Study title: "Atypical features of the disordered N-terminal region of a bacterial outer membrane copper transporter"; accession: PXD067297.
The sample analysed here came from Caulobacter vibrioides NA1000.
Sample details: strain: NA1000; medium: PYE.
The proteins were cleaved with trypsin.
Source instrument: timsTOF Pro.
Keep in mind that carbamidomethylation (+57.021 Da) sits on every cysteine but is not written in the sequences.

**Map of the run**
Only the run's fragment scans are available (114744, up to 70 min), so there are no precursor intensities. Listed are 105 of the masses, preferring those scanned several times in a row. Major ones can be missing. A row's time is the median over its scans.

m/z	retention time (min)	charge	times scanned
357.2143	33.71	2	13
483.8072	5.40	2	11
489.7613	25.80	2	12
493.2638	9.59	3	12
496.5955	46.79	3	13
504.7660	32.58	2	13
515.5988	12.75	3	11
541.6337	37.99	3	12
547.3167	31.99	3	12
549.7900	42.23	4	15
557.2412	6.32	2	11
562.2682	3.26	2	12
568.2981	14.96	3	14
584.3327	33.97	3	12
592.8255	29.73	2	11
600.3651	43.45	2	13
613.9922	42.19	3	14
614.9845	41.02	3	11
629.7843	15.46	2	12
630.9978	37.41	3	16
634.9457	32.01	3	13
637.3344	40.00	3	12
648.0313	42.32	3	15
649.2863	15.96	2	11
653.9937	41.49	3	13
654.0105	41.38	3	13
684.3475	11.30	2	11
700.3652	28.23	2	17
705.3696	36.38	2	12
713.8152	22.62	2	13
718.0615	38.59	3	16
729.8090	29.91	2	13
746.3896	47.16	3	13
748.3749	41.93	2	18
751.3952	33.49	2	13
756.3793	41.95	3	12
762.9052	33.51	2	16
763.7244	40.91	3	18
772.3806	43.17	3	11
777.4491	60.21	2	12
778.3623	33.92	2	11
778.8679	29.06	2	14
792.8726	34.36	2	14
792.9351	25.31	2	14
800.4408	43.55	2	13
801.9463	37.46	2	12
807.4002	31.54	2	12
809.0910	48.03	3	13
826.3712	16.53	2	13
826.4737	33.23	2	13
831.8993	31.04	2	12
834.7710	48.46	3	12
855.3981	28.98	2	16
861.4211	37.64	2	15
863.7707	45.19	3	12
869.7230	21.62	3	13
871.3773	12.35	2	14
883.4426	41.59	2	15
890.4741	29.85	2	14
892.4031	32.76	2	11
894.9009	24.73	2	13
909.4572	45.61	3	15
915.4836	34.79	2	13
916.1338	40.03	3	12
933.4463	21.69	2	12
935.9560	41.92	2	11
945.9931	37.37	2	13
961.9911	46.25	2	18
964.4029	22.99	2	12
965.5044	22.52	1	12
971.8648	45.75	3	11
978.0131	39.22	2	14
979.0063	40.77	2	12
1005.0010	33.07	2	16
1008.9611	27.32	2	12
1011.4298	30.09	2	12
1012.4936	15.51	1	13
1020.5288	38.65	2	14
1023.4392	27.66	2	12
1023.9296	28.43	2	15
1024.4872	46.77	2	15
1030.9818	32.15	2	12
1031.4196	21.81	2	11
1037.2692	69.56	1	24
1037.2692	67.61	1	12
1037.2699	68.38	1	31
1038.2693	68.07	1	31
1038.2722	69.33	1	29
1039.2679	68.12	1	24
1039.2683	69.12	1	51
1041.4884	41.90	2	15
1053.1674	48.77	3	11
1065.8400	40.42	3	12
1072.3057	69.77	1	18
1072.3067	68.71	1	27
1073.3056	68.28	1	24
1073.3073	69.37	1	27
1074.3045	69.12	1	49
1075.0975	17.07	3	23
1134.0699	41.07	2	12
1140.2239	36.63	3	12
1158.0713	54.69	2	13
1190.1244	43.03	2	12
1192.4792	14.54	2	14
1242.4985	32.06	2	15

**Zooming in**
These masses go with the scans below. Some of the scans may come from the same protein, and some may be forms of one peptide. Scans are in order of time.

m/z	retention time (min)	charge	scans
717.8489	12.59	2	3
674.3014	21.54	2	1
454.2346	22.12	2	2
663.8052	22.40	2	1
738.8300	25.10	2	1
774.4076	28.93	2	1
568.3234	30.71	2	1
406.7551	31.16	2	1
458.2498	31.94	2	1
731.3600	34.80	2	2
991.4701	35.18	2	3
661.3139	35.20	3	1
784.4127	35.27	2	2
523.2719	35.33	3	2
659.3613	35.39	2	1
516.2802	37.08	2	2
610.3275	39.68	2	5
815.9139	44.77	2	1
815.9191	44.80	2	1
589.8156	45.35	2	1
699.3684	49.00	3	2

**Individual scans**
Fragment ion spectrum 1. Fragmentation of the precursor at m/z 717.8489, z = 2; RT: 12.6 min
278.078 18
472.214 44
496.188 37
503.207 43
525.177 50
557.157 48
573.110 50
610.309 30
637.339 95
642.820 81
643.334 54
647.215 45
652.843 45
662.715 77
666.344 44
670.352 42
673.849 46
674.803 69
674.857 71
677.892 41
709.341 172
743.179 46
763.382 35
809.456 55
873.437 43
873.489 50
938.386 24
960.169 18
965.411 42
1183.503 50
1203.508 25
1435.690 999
Matches: no peptide assigned

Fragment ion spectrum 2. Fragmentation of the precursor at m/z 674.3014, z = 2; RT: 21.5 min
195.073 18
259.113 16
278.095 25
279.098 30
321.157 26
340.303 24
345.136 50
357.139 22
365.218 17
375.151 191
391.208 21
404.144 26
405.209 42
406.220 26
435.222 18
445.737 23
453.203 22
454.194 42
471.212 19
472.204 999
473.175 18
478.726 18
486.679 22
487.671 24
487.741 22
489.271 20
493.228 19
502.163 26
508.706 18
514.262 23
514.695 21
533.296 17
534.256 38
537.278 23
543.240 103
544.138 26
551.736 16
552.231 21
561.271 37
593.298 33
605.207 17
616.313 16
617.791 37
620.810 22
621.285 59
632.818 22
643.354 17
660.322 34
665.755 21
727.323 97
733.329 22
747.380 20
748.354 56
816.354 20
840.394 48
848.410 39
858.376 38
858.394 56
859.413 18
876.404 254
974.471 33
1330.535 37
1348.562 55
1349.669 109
Matches:
1. YLQESPSAPPSGD	90%
Peak annotations:
278.095,y_3
375.151,y_4
472.204,y_5
543.240,y_6
727.323,y_8
405.209,b_3
534.256,b_4
621.285,b_5
876.404,b_8
357.139,y_4-H2O
454.194,y_5-H2O
858.394,b_8-H2O
848.410,a_8

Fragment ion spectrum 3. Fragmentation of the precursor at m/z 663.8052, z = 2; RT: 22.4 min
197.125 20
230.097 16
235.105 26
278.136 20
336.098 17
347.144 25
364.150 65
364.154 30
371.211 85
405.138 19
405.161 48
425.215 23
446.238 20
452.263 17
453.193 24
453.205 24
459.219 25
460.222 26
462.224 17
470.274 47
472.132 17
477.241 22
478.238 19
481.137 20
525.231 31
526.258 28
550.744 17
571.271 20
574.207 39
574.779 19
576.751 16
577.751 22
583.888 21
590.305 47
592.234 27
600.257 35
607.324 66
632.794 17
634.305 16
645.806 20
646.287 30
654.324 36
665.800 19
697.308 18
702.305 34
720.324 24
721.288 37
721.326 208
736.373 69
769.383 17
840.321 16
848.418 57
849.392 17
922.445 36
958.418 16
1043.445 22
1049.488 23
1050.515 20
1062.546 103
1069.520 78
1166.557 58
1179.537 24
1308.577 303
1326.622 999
Matches:
1. CPFWEHVSHK	99%
Peak annotations:
470.274,y_4
607.324,y_5
736.373,y_6
922.445,y_7
1069.520,y_8
1166.557,y_9
405.161,b_3
1043.445,b_8
452.263,y_4-H2O
590.305,y_5-NH3
526.258,y_8-H2O^2+
574.779,y_9-H2O^2+
230.097,a_2
Likely co-fragmented peptide: FDTIKPSEEMK, charge 2, m/z 662.83; its peaks: b_3 364.150, y_6 720.324, y_7 848.418, y_9 1062.546

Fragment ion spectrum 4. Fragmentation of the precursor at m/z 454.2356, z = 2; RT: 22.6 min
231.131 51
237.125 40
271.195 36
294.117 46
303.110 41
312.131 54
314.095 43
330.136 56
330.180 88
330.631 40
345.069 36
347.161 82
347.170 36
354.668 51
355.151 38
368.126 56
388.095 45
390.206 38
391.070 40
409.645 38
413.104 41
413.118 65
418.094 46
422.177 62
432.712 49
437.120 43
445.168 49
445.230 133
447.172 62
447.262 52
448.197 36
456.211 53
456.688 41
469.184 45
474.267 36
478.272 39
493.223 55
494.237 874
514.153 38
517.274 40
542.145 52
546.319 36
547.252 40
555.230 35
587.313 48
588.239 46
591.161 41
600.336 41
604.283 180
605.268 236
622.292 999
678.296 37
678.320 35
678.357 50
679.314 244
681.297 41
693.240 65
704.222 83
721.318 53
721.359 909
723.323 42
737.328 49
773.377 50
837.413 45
Matches:
1. SVVQFGDR	99%
Peak annotations:
347.170,y_3
494.237,y_4
622.292,y_5
721.359,y_6
330.136,y_3-NH3
604.283,y_5-H2O
605.268,y_5-NH3
445.230,p-H2O^2+
474.267,internal VVQF

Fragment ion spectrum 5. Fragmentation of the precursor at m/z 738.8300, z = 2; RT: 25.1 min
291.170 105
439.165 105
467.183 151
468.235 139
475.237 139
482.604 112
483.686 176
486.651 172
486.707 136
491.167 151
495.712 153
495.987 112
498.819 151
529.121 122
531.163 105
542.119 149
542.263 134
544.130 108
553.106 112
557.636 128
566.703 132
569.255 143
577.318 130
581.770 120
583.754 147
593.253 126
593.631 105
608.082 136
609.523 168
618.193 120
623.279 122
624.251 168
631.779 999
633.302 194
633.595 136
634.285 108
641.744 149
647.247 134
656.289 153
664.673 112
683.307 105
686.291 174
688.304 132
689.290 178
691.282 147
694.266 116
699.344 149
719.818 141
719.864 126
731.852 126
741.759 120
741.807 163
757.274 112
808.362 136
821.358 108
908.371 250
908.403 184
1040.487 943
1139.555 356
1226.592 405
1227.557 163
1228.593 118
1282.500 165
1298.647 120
Matches:
1. VDPQESGMASNWR	99%
Peak annotations:
475.237,y_3
633.302,y_5
821.358,y_7
908.403,y_8
631.779,y_11^2+
689.290,y_12^2+
569.255,b_5
656.289,b_6
623.279,y_11-NH3^2+

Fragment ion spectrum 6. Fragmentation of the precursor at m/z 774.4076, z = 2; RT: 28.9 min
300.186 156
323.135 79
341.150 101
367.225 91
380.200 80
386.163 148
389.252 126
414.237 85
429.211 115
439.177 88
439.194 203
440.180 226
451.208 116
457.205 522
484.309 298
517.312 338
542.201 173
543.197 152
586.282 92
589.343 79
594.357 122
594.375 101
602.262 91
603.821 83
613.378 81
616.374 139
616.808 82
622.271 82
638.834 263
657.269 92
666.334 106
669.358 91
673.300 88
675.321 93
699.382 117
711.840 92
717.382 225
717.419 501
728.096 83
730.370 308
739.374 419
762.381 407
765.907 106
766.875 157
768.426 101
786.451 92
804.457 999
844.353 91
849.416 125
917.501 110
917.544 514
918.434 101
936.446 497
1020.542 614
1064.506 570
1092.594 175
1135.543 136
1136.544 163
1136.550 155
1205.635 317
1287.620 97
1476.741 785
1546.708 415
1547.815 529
Matches:
1. VVTLAQSSPTLEM[Oxidation]R	90%
Peak annotations:
762.381,y_6
849.416,y_7
936.446,y_8
1064.506,y_9
1135.543,y_10
484.309,b_5
918.434,y_8-H2O
666.334,y_12-H2O^2+
594.357,b_6-H2O
768.426,b_8-H2O
1547.815,p
414.237,internal TLAQ
1136.544,y_10 isotope
1136.550,y_10 isotope

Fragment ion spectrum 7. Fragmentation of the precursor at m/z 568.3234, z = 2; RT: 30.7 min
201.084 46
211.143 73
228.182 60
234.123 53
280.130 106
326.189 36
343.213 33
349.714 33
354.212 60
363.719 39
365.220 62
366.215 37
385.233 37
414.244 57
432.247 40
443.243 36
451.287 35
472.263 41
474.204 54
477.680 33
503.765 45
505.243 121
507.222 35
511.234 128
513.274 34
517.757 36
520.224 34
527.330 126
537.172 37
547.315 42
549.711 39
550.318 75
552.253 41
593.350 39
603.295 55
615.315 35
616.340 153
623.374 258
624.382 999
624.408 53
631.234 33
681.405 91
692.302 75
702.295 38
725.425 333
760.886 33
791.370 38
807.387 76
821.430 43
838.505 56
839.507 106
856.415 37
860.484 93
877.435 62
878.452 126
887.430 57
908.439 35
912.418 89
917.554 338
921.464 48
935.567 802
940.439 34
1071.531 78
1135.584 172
Matches:
1. EAPLTPLAPAR	99%
Peak annotations:
343.213,y_3
414.244,y_4
527.330,y_5
624.382,y_6
725.425,y_7
838.505,y_8
935.567,y_9
201.084,b_2
354.212,y_7-H2O^2+
917.554,y_9-H2O
280.130,b_3-H2O
211.143,internal PL

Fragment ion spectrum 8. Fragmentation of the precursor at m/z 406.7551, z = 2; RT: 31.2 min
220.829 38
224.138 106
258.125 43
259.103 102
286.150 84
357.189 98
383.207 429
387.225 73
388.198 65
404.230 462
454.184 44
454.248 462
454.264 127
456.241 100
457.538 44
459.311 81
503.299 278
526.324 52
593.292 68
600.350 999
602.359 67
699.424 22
Matches:
1. IVPVWAK	98%
Peak annotations:
404.230,y_3
503.299,y_4
600.350,y_5
699.424,y_6
258.125,internal WA
357.189,internal VWA
383.207,internal PVW
454.248,internal PVWA

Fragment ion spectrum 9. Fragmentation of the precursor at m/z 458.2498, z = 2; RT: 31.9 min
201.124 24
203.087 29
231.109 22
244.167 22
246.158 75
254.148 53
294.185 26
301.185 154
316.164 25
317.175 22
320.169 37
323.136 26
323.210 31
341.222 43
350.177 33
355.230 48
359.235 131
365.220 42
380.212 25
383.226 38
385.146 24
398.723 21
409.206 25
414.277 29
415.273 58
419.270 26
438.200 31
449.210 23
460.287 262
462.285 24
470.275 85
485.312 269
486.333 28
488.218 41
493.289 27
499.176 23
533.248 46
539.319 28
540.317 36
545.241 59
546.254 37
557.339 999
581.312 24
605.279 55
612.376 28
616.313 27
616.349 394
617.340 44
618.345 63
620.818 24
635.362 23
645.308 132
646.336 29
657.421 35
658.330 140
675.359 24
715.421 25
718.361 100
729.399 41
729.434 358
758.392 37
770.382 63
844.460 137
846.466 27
Matches:
1. ADLMALGPK	99%
Peak annotations:
244.167,y_2
301.185,y_3
414.277,y_4
485.312,y_5
616.349,y_6
729.434,y_7
365.220,y_7^2+
844.460,y_8

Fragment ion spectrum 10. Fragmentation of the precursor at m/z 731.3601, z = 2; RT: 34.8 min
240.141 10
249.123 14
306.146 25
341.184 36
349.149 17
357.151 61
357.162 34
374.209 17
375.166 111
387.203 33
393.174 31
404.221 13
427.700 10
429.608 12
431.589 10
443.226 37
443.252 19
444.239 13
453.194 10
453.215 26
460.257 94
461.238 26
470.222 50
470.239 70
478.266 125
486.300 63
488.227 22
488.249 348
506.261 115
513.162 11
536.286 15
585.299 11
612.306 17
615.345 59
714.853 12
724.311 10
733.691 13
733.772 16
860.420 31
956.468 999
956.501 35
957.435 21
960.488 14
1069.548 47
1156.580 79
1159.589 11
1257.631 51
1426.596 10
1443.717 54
Matches:
1. GFTSLPEDEPTLR	99%
Peak annotations:
486.300,y_4
615.345,y_5
956.468,y_8
1069.548,y_9
1156.580,y_10
1257.631,y_11
306.146,b_3
393.174,b_4
506.261,b_5
470.222,y_8-NH3^2+
375.166,b_4-H2O
488.249,b_5-H2O
585.299,b_6-H2O
478.266,a_5
249.123,internal FT

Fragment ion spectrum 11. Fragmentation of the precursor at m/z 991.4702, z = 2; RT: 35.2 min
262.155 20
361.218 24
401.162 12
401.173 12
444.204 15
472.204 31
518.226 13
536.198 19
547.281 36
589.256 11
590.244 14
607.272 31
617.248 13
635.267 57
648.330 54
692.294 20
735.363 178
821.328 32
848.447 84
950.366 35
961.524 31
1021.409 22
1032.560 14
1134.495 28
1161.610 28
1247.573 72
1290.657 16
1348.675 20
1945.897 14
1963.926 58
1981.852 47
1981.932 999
Matches:
1. VGEDAYGEEALISTGEVSR	99%
Peak annotations:
262.155,y_2
361.218,y_3
547.281,y_5
648.330,y_6
735.363,y_7
848.447,y_8
961.524,y_9
1032.560,y_10
1161.610,y_11
1290.657,y_12
401.162,b_4
472.204,b_5
635.267,b_6
692.294,b_7
821.328,b_8
950.366,b_9
1021.409,b_10
1134.495,b_11
1247.573,b_12
617.248,b_6-H2O
607.272,a_6
1981.932,p

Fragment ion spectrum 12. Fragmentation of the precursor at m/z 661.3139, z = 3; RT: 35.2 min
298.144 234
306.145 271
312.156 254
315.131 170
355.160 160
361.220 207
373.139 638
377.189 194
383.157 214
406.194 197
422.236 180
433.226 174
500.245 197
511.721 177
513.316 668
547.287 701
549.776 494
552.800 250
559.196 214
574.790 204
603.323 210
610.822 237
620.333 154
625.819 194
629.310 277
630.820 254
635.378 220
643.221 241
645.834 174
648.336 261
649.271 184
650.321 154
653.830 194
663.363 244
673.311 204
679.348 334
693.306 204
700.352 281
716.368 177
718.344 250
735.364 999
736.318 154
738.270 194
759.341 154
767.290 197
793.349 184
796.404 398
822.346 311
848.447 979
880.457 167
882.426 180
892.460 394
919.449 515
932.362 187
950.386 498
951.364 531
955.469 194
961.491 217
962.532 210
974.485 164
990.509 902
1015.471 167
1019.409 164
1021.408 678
Same neutral mass as scan 11, at another charge and at about the same time. Recurring here: scan 11's b_9, b_10, y_3, y_5, y_6, y_7 and y_8.
Matches:
1. VGEDAYGEEALISTGEVSR	90%
Peak annotations:
361.220,y_3
547.287,y_5
648.336,y_6
735.364,y_7
848.447,y_8
645.834,y_12^2+
950.386,b_9
1021.408,b_10
718.344,y_7-NH3
383.157,b_4-H2O
932.362,b_9-H2O
373.139,internal GEDA

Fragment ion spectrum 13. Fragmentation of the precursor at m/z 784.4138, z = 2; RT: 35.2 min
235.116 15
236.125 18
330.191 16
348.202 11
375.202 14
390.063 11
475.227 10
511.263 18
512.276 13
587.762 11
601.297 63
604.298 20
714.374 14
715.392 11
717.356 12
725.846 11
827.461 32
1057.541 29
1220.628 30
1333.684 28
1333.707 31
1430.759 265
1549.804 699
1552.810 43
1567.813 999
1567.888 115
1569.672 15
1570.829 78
Matches:
1. HPIYTELLPEEAR	99%
Peak annotations:
375.202,y_3
601.297,y_5
714.374,y_6
827.461,y_7
1057.541,y_9
1220.628,y_10
1333.707,y_11
1430.759,y_12
235.116,b_2
348.202,b_3
511.263,b_4
330.191,b_3-H2O
1567.813,p
604.298,internal PIYTE

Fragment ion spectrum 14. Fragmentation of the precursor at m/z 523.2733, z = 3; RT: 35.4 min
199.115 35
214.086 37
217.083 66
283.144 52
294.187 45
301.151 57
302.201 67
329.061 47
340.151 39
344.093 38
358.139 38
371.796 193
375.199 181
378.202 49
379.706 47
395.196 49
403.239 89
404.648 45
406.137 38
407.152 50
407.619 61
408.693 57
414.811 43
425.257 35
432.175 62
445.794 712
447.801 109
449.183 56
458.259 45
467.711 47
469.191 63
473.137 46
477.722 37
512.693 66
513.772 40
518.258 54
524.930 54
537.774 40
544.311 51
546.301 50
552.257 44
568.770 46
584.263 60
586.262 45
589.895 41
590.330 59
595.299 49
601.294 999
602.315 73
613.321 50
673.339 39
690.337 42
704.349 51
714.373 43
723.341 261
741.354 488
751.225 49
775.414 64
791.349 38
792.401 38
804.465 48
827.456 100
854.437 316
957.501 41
The same neutral mass as scan 13, at another charge and at about the same time. Recurring here: scan 13's y_3, y_5, y_6 and y_7.
Matches:
1. HPIYTELLPEEAR	90%
Peak annotations:
375.199,y_3
601.294,y_5
301.151,y_5^2+
714.373,y_6
827.456,y_7
741.354,b_6
854.437,b_7
584.263,y_5-NH3
723.341,b_6-H2O
378.202,internal IYT

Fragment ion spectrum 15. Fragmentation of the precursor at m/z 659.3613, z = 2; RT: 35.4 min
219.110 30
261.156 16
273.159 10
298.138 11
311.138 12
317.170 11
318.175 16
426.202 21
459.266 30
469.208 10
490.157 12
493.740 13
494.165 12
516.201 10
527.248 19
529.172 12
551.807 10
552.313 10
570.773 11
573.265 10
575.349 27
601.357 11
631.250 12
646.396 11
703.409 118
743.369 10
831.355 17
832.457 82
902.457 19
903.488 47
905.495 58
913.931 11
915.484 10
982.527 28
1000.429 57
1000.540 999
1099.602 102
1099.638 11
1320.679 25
Matches:
1. FAVPAEGATISVR	99%
Peak annotations:
575.349,y_5
646.396,y_6
703.409,y_7
832.457,y_8
903.488,y_9
1000.540,y_10
1099.602,y_11
219.110,b_2
318.175,b_3
743.369,b_8
982.527,y_10-H2O
298.138,internal PAE
527.248,internal PAEGAT

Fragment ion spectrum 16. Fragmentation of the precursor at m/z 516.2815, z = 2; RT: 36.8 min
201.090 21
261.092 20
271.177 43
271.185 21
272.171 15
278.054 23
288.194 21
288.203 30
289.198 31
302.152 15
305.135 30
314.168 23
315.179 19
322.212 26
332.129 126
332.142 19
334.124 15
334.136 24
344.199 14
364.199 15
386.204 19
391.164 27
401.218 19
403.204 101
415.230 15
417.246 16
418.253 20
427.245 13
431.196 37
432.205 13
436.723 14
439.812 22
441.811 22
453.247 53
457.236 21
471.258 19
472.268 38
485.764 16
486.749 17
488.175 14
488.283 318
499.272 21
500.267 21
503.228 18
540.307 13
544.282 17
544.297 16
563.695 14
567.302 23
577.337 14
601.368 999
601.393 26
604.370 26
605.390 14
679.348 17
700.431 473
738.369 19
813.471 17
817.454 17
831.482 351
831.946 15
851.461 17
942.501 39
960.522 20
Matches:
1. AEMVLAELR	99%
Peak annotations:
288.203,y_2
417.246,y_3
488.283,y_4
601.368,y_5
700.431,y_6
831.482,y_7
960.522,y_8
201.090,b_2
332.129,b_3
431.196,b_4
544.282,b_5
271.177,y_2-NH3
471.258,y_4-NH3
813.471,y_7-H2O
942.501,y_8-H2O
403.204,a_4
261.092,internal EM
344.199,internal MVL

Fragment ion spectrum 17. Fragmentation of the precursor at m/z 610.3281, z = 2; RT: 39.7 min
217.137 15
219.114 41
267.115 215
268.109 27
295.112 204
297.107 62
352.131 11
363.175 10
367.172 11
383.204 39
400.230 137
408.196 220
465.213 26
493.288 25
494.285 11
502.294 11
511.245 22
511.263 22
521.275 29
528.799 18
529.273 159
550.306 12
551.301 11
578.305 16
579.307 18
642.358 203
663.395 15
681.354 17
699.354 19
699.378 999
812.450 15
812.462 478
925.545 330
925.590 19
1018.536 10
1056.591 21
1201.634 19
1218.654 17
Matches:
1. YMLIGIEPQR	99%
Peak annotations:
400.230,y_3
529.273,y_4
642.358,y_5
699.378,y_6
812.462,y_7
925.545,y_8
1056.591,y_9
528.799,y_9^2+
295.112,b_2
408.196,b_3
521.275,b_4
578.305,b_5
383.204,y_3-NH3
511.263,y_4-H2O
267.115,a_2
493.288,a_4
550.306,a_5

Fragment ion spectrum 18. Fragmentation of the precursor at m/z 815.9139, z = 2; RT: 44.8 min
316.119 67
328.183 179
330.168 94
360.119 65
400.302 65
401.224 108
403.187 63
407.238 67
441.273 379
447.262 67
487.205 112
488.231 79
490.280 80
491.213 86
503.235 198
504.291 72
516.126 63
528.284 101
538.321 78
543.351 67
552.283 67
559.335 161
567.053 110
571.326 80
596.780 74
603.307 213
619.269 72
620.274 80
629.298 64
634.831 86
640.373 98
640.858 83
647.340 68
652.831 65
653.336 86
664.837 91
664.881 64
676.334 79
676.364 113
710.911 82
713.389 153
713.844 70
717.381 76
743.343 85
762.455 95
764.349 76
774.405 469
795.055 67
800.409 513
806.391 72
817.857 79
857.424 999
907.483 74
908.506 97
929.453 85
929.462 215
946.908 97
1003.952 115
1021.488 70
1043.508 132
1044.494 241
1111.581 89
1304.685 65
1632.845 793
Matches:
1. LVDLFDAGPTVACPR	85%
Peak annotations:
503.235,y_4
800.409,y_7
857.424,y_8
1043.508,y_10
328.183,b_3
441.273,b_4
774.405,b_7
491.213,internal DLFD

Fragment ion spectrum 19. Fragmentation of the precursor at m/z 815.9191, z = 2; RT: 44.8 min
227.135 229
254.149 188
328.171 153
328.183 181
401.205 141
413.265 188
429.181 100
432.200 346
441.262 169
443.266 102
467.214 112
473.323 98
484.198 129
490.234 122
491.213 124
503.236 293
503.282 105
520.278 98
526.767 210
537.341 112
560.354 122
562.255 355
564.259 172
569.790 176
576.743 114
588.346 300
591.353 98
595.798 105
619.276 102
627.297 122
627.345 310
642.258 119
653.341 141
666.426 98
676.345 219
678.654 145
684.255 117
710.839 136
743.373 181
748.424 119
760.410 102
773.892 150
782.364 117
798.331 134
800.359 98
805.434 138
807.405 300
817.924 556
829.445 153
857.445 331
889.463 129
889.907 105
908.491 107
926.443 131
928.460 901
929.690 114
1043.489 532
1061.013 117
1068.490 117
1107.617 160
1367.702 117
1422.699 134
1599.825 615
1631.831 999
Same precursor as scan 18 and at about the same time. Recurring here: scan 18's b_3, b_4, y_4 and y_10.
Matches:
1. LVDLFDAGPTVACPR	99%
Peak annotations:
432.200,y_3
503.236,y_4
857.445,y_8
1043.489,y_10
328.183,b_3
441.262,b_4
588.346,b_5
928.460,b_9
807.405,p-NH3^2+
491.213,internal DLFD

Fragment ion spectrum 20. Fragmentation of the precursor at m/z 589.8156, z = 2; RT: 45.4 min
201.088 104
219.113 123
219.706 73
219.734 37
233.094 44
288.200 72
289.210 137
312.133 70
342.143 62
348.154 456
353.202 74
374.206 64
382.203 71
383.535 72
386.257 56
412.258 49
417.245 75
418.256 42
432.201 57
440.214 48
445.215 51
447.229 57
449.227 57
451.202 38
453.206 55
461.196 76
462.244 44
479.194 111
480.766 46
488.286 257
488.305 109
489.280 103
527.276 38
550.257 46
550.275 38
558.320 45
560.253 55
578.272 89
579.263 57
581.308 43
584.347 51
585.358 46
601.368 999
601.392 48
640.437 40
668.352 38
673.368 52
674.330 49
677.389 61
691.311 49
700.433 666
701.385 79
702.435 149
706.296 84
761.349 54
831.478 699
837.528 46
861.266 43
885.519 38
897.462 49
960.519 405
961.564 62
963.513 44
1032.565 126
Compared with scan 16, the neutral mass is about 147.07 Da heavier. Shared peaks include that scan's y_2, y_3, y_4, y_5, y_6, y_7 and y_8. Shifted by that mass: scan 16's b_2 to 348.154 (b_3 here), b_3 to 479.194 (b_4 here), b_4 to 578.272 (b_5 here).
Matches:
1. FAEMVLAELR	99%
Peak annotations:
288.200,y_2
417.245,y_3
488.286,y_4
601.368,y_5
700.433,y_6
831.478,y_7
960.519,y_8
480.766,y_8^2+
219.113,b_2
348.154,b_3
479.194,b_4
578.272,b_5
584.347,y_5-NH3
560.253,b_5-H2O
451.202,a_4
581.308,p-NH3^2+
201.088,internal AE

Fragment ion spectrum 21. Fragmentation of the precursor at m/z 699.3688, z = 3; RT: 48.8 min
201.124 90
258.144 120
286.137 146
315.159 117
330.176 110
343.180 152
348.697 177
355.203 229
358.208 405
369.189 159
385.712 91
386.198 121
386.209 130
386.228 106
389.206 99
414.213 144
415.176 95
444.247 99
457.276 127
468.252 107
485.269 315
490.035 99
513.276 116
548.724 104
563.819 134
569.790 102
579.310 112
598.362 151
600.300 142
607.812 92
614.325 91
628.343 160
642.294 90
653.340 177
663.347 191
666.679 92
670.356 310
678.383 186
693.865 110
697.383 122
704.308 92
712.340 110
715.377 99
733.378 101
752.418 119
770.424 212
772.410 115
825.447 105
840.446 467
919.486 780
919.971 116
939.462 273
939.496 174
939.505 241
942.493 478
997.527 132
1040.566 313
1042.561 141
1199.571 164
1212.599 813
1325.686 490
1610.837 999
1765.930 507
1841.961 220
Matches: unidentified
A peptide near this m/z would explain some peaks: TGVAGVWVIGDVTSGPMLAHK, charge 3, m/z 699.04; its peaks: b_3 258.144, b_6 485.269, b_8 770.424, y_12 1212.599, y_13 1325.686, y_15 1610.837

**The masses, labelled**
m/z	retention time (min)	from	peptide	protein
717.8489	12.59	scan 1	unknown	-
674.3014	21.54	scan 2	YLQESPSAPPSGD	Uncharacterized protein (A0A0H3CAU9)
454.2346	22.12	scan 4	SVVQFGDR	greB
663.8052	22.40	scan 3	CPFWEHVSHK	Arginine N-succinyltransferase, beta chain (A0A0H3CA03)
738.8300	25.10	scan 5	VDPQESGMASNWR	Uncharacterized protein (A0A0H3CAU9)
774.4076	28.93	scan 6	VVTLAQSSPTLEM[Oxidation]R	Arginine N-succinyltransferase, beta chain (A0A0H3CA03)
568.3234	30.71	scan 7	EAPLTPLAPAR	mmcB
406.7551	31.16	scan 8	IVPVWAK	Uncharacterized protein (A0A0H3CAU9)
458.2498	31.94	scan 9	ADLMALGPK	mmcB
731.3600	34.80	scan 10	GFTSLPEDEPTLR	Arginine N-succinyltransferase, beta chain (A0A0H3CA03)
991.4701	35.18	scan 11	VGEDAYGEEALISTGEVSR	Arginine N-succinyltransferase, beta chain (A0A0H3CA03)
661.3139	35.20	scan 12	VGEDAYGEEALISTGEVSR	Arginine N-succinyltransferase, beta chain (A0A0H3CA03)
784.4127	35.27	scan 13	HPIYTELLPEEAR	Arginine N-succinyltransferase, beta chain (A0A0H3CA03)
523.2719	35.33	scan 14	HPIYTELLPEEAR	Arginine N-succinyltransferase, beta chain (A0A0H3CA03)
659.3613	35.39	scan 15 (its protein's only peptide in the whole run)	FAVPAEGATISVR	DUF2141 domain-containing protein (A0A0H3CC23) (rests on one peptide)
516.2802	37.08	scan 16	AEMVLAELR	Arginine N-succinyltransferase, beta chain (A0A0H3CA03)
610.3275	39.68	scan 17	YMLIGIEPQR	Arginine N-succinyltransferase, beta chain (A0A0H3CA03)
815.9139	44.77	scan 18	LVDLFDAGPTVACPR	Arginine N-succinyltransferase, beta chain (A0A0H3CA03)
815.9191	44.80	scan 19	LVDLFDAGPTVACPR	Arginine N-succinyltransferase, beta chain (A0A0H3CA03)
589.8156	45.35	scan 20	FAEMVLAELR	Arginine N-succinyltransferase, beta chain (A0A0H3CA03)
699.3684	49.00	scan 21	unknown	-

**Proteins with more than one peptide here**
- Scans 2, 5 and 8: 3 peptides of Uncharacterized protein (CCNA_02565, A0A0H3CAU9). These scans cover residues 26-32, 61-73 and 171-183 of its 183 residues.
- Scans 3, 6, 10, 11, 12, 13, 14, 16, 17, 18, 19 and 20: 9 peptides of Arginine N-succinyltransferase, beta chain (CCNA_01678, A0A0H3CA03). These scans cover residues 25-37, 91-104, 145-164, 173-182, 210-222, 249-263 and 279-297 of its 334 residues.
- Scans 7 and 9: 2 peptides of SOS-induced DUF1052 family protein (mmcB, A0A0H3CFB9). These scans cover residues 45-53 and 116-126 of its 152 residues.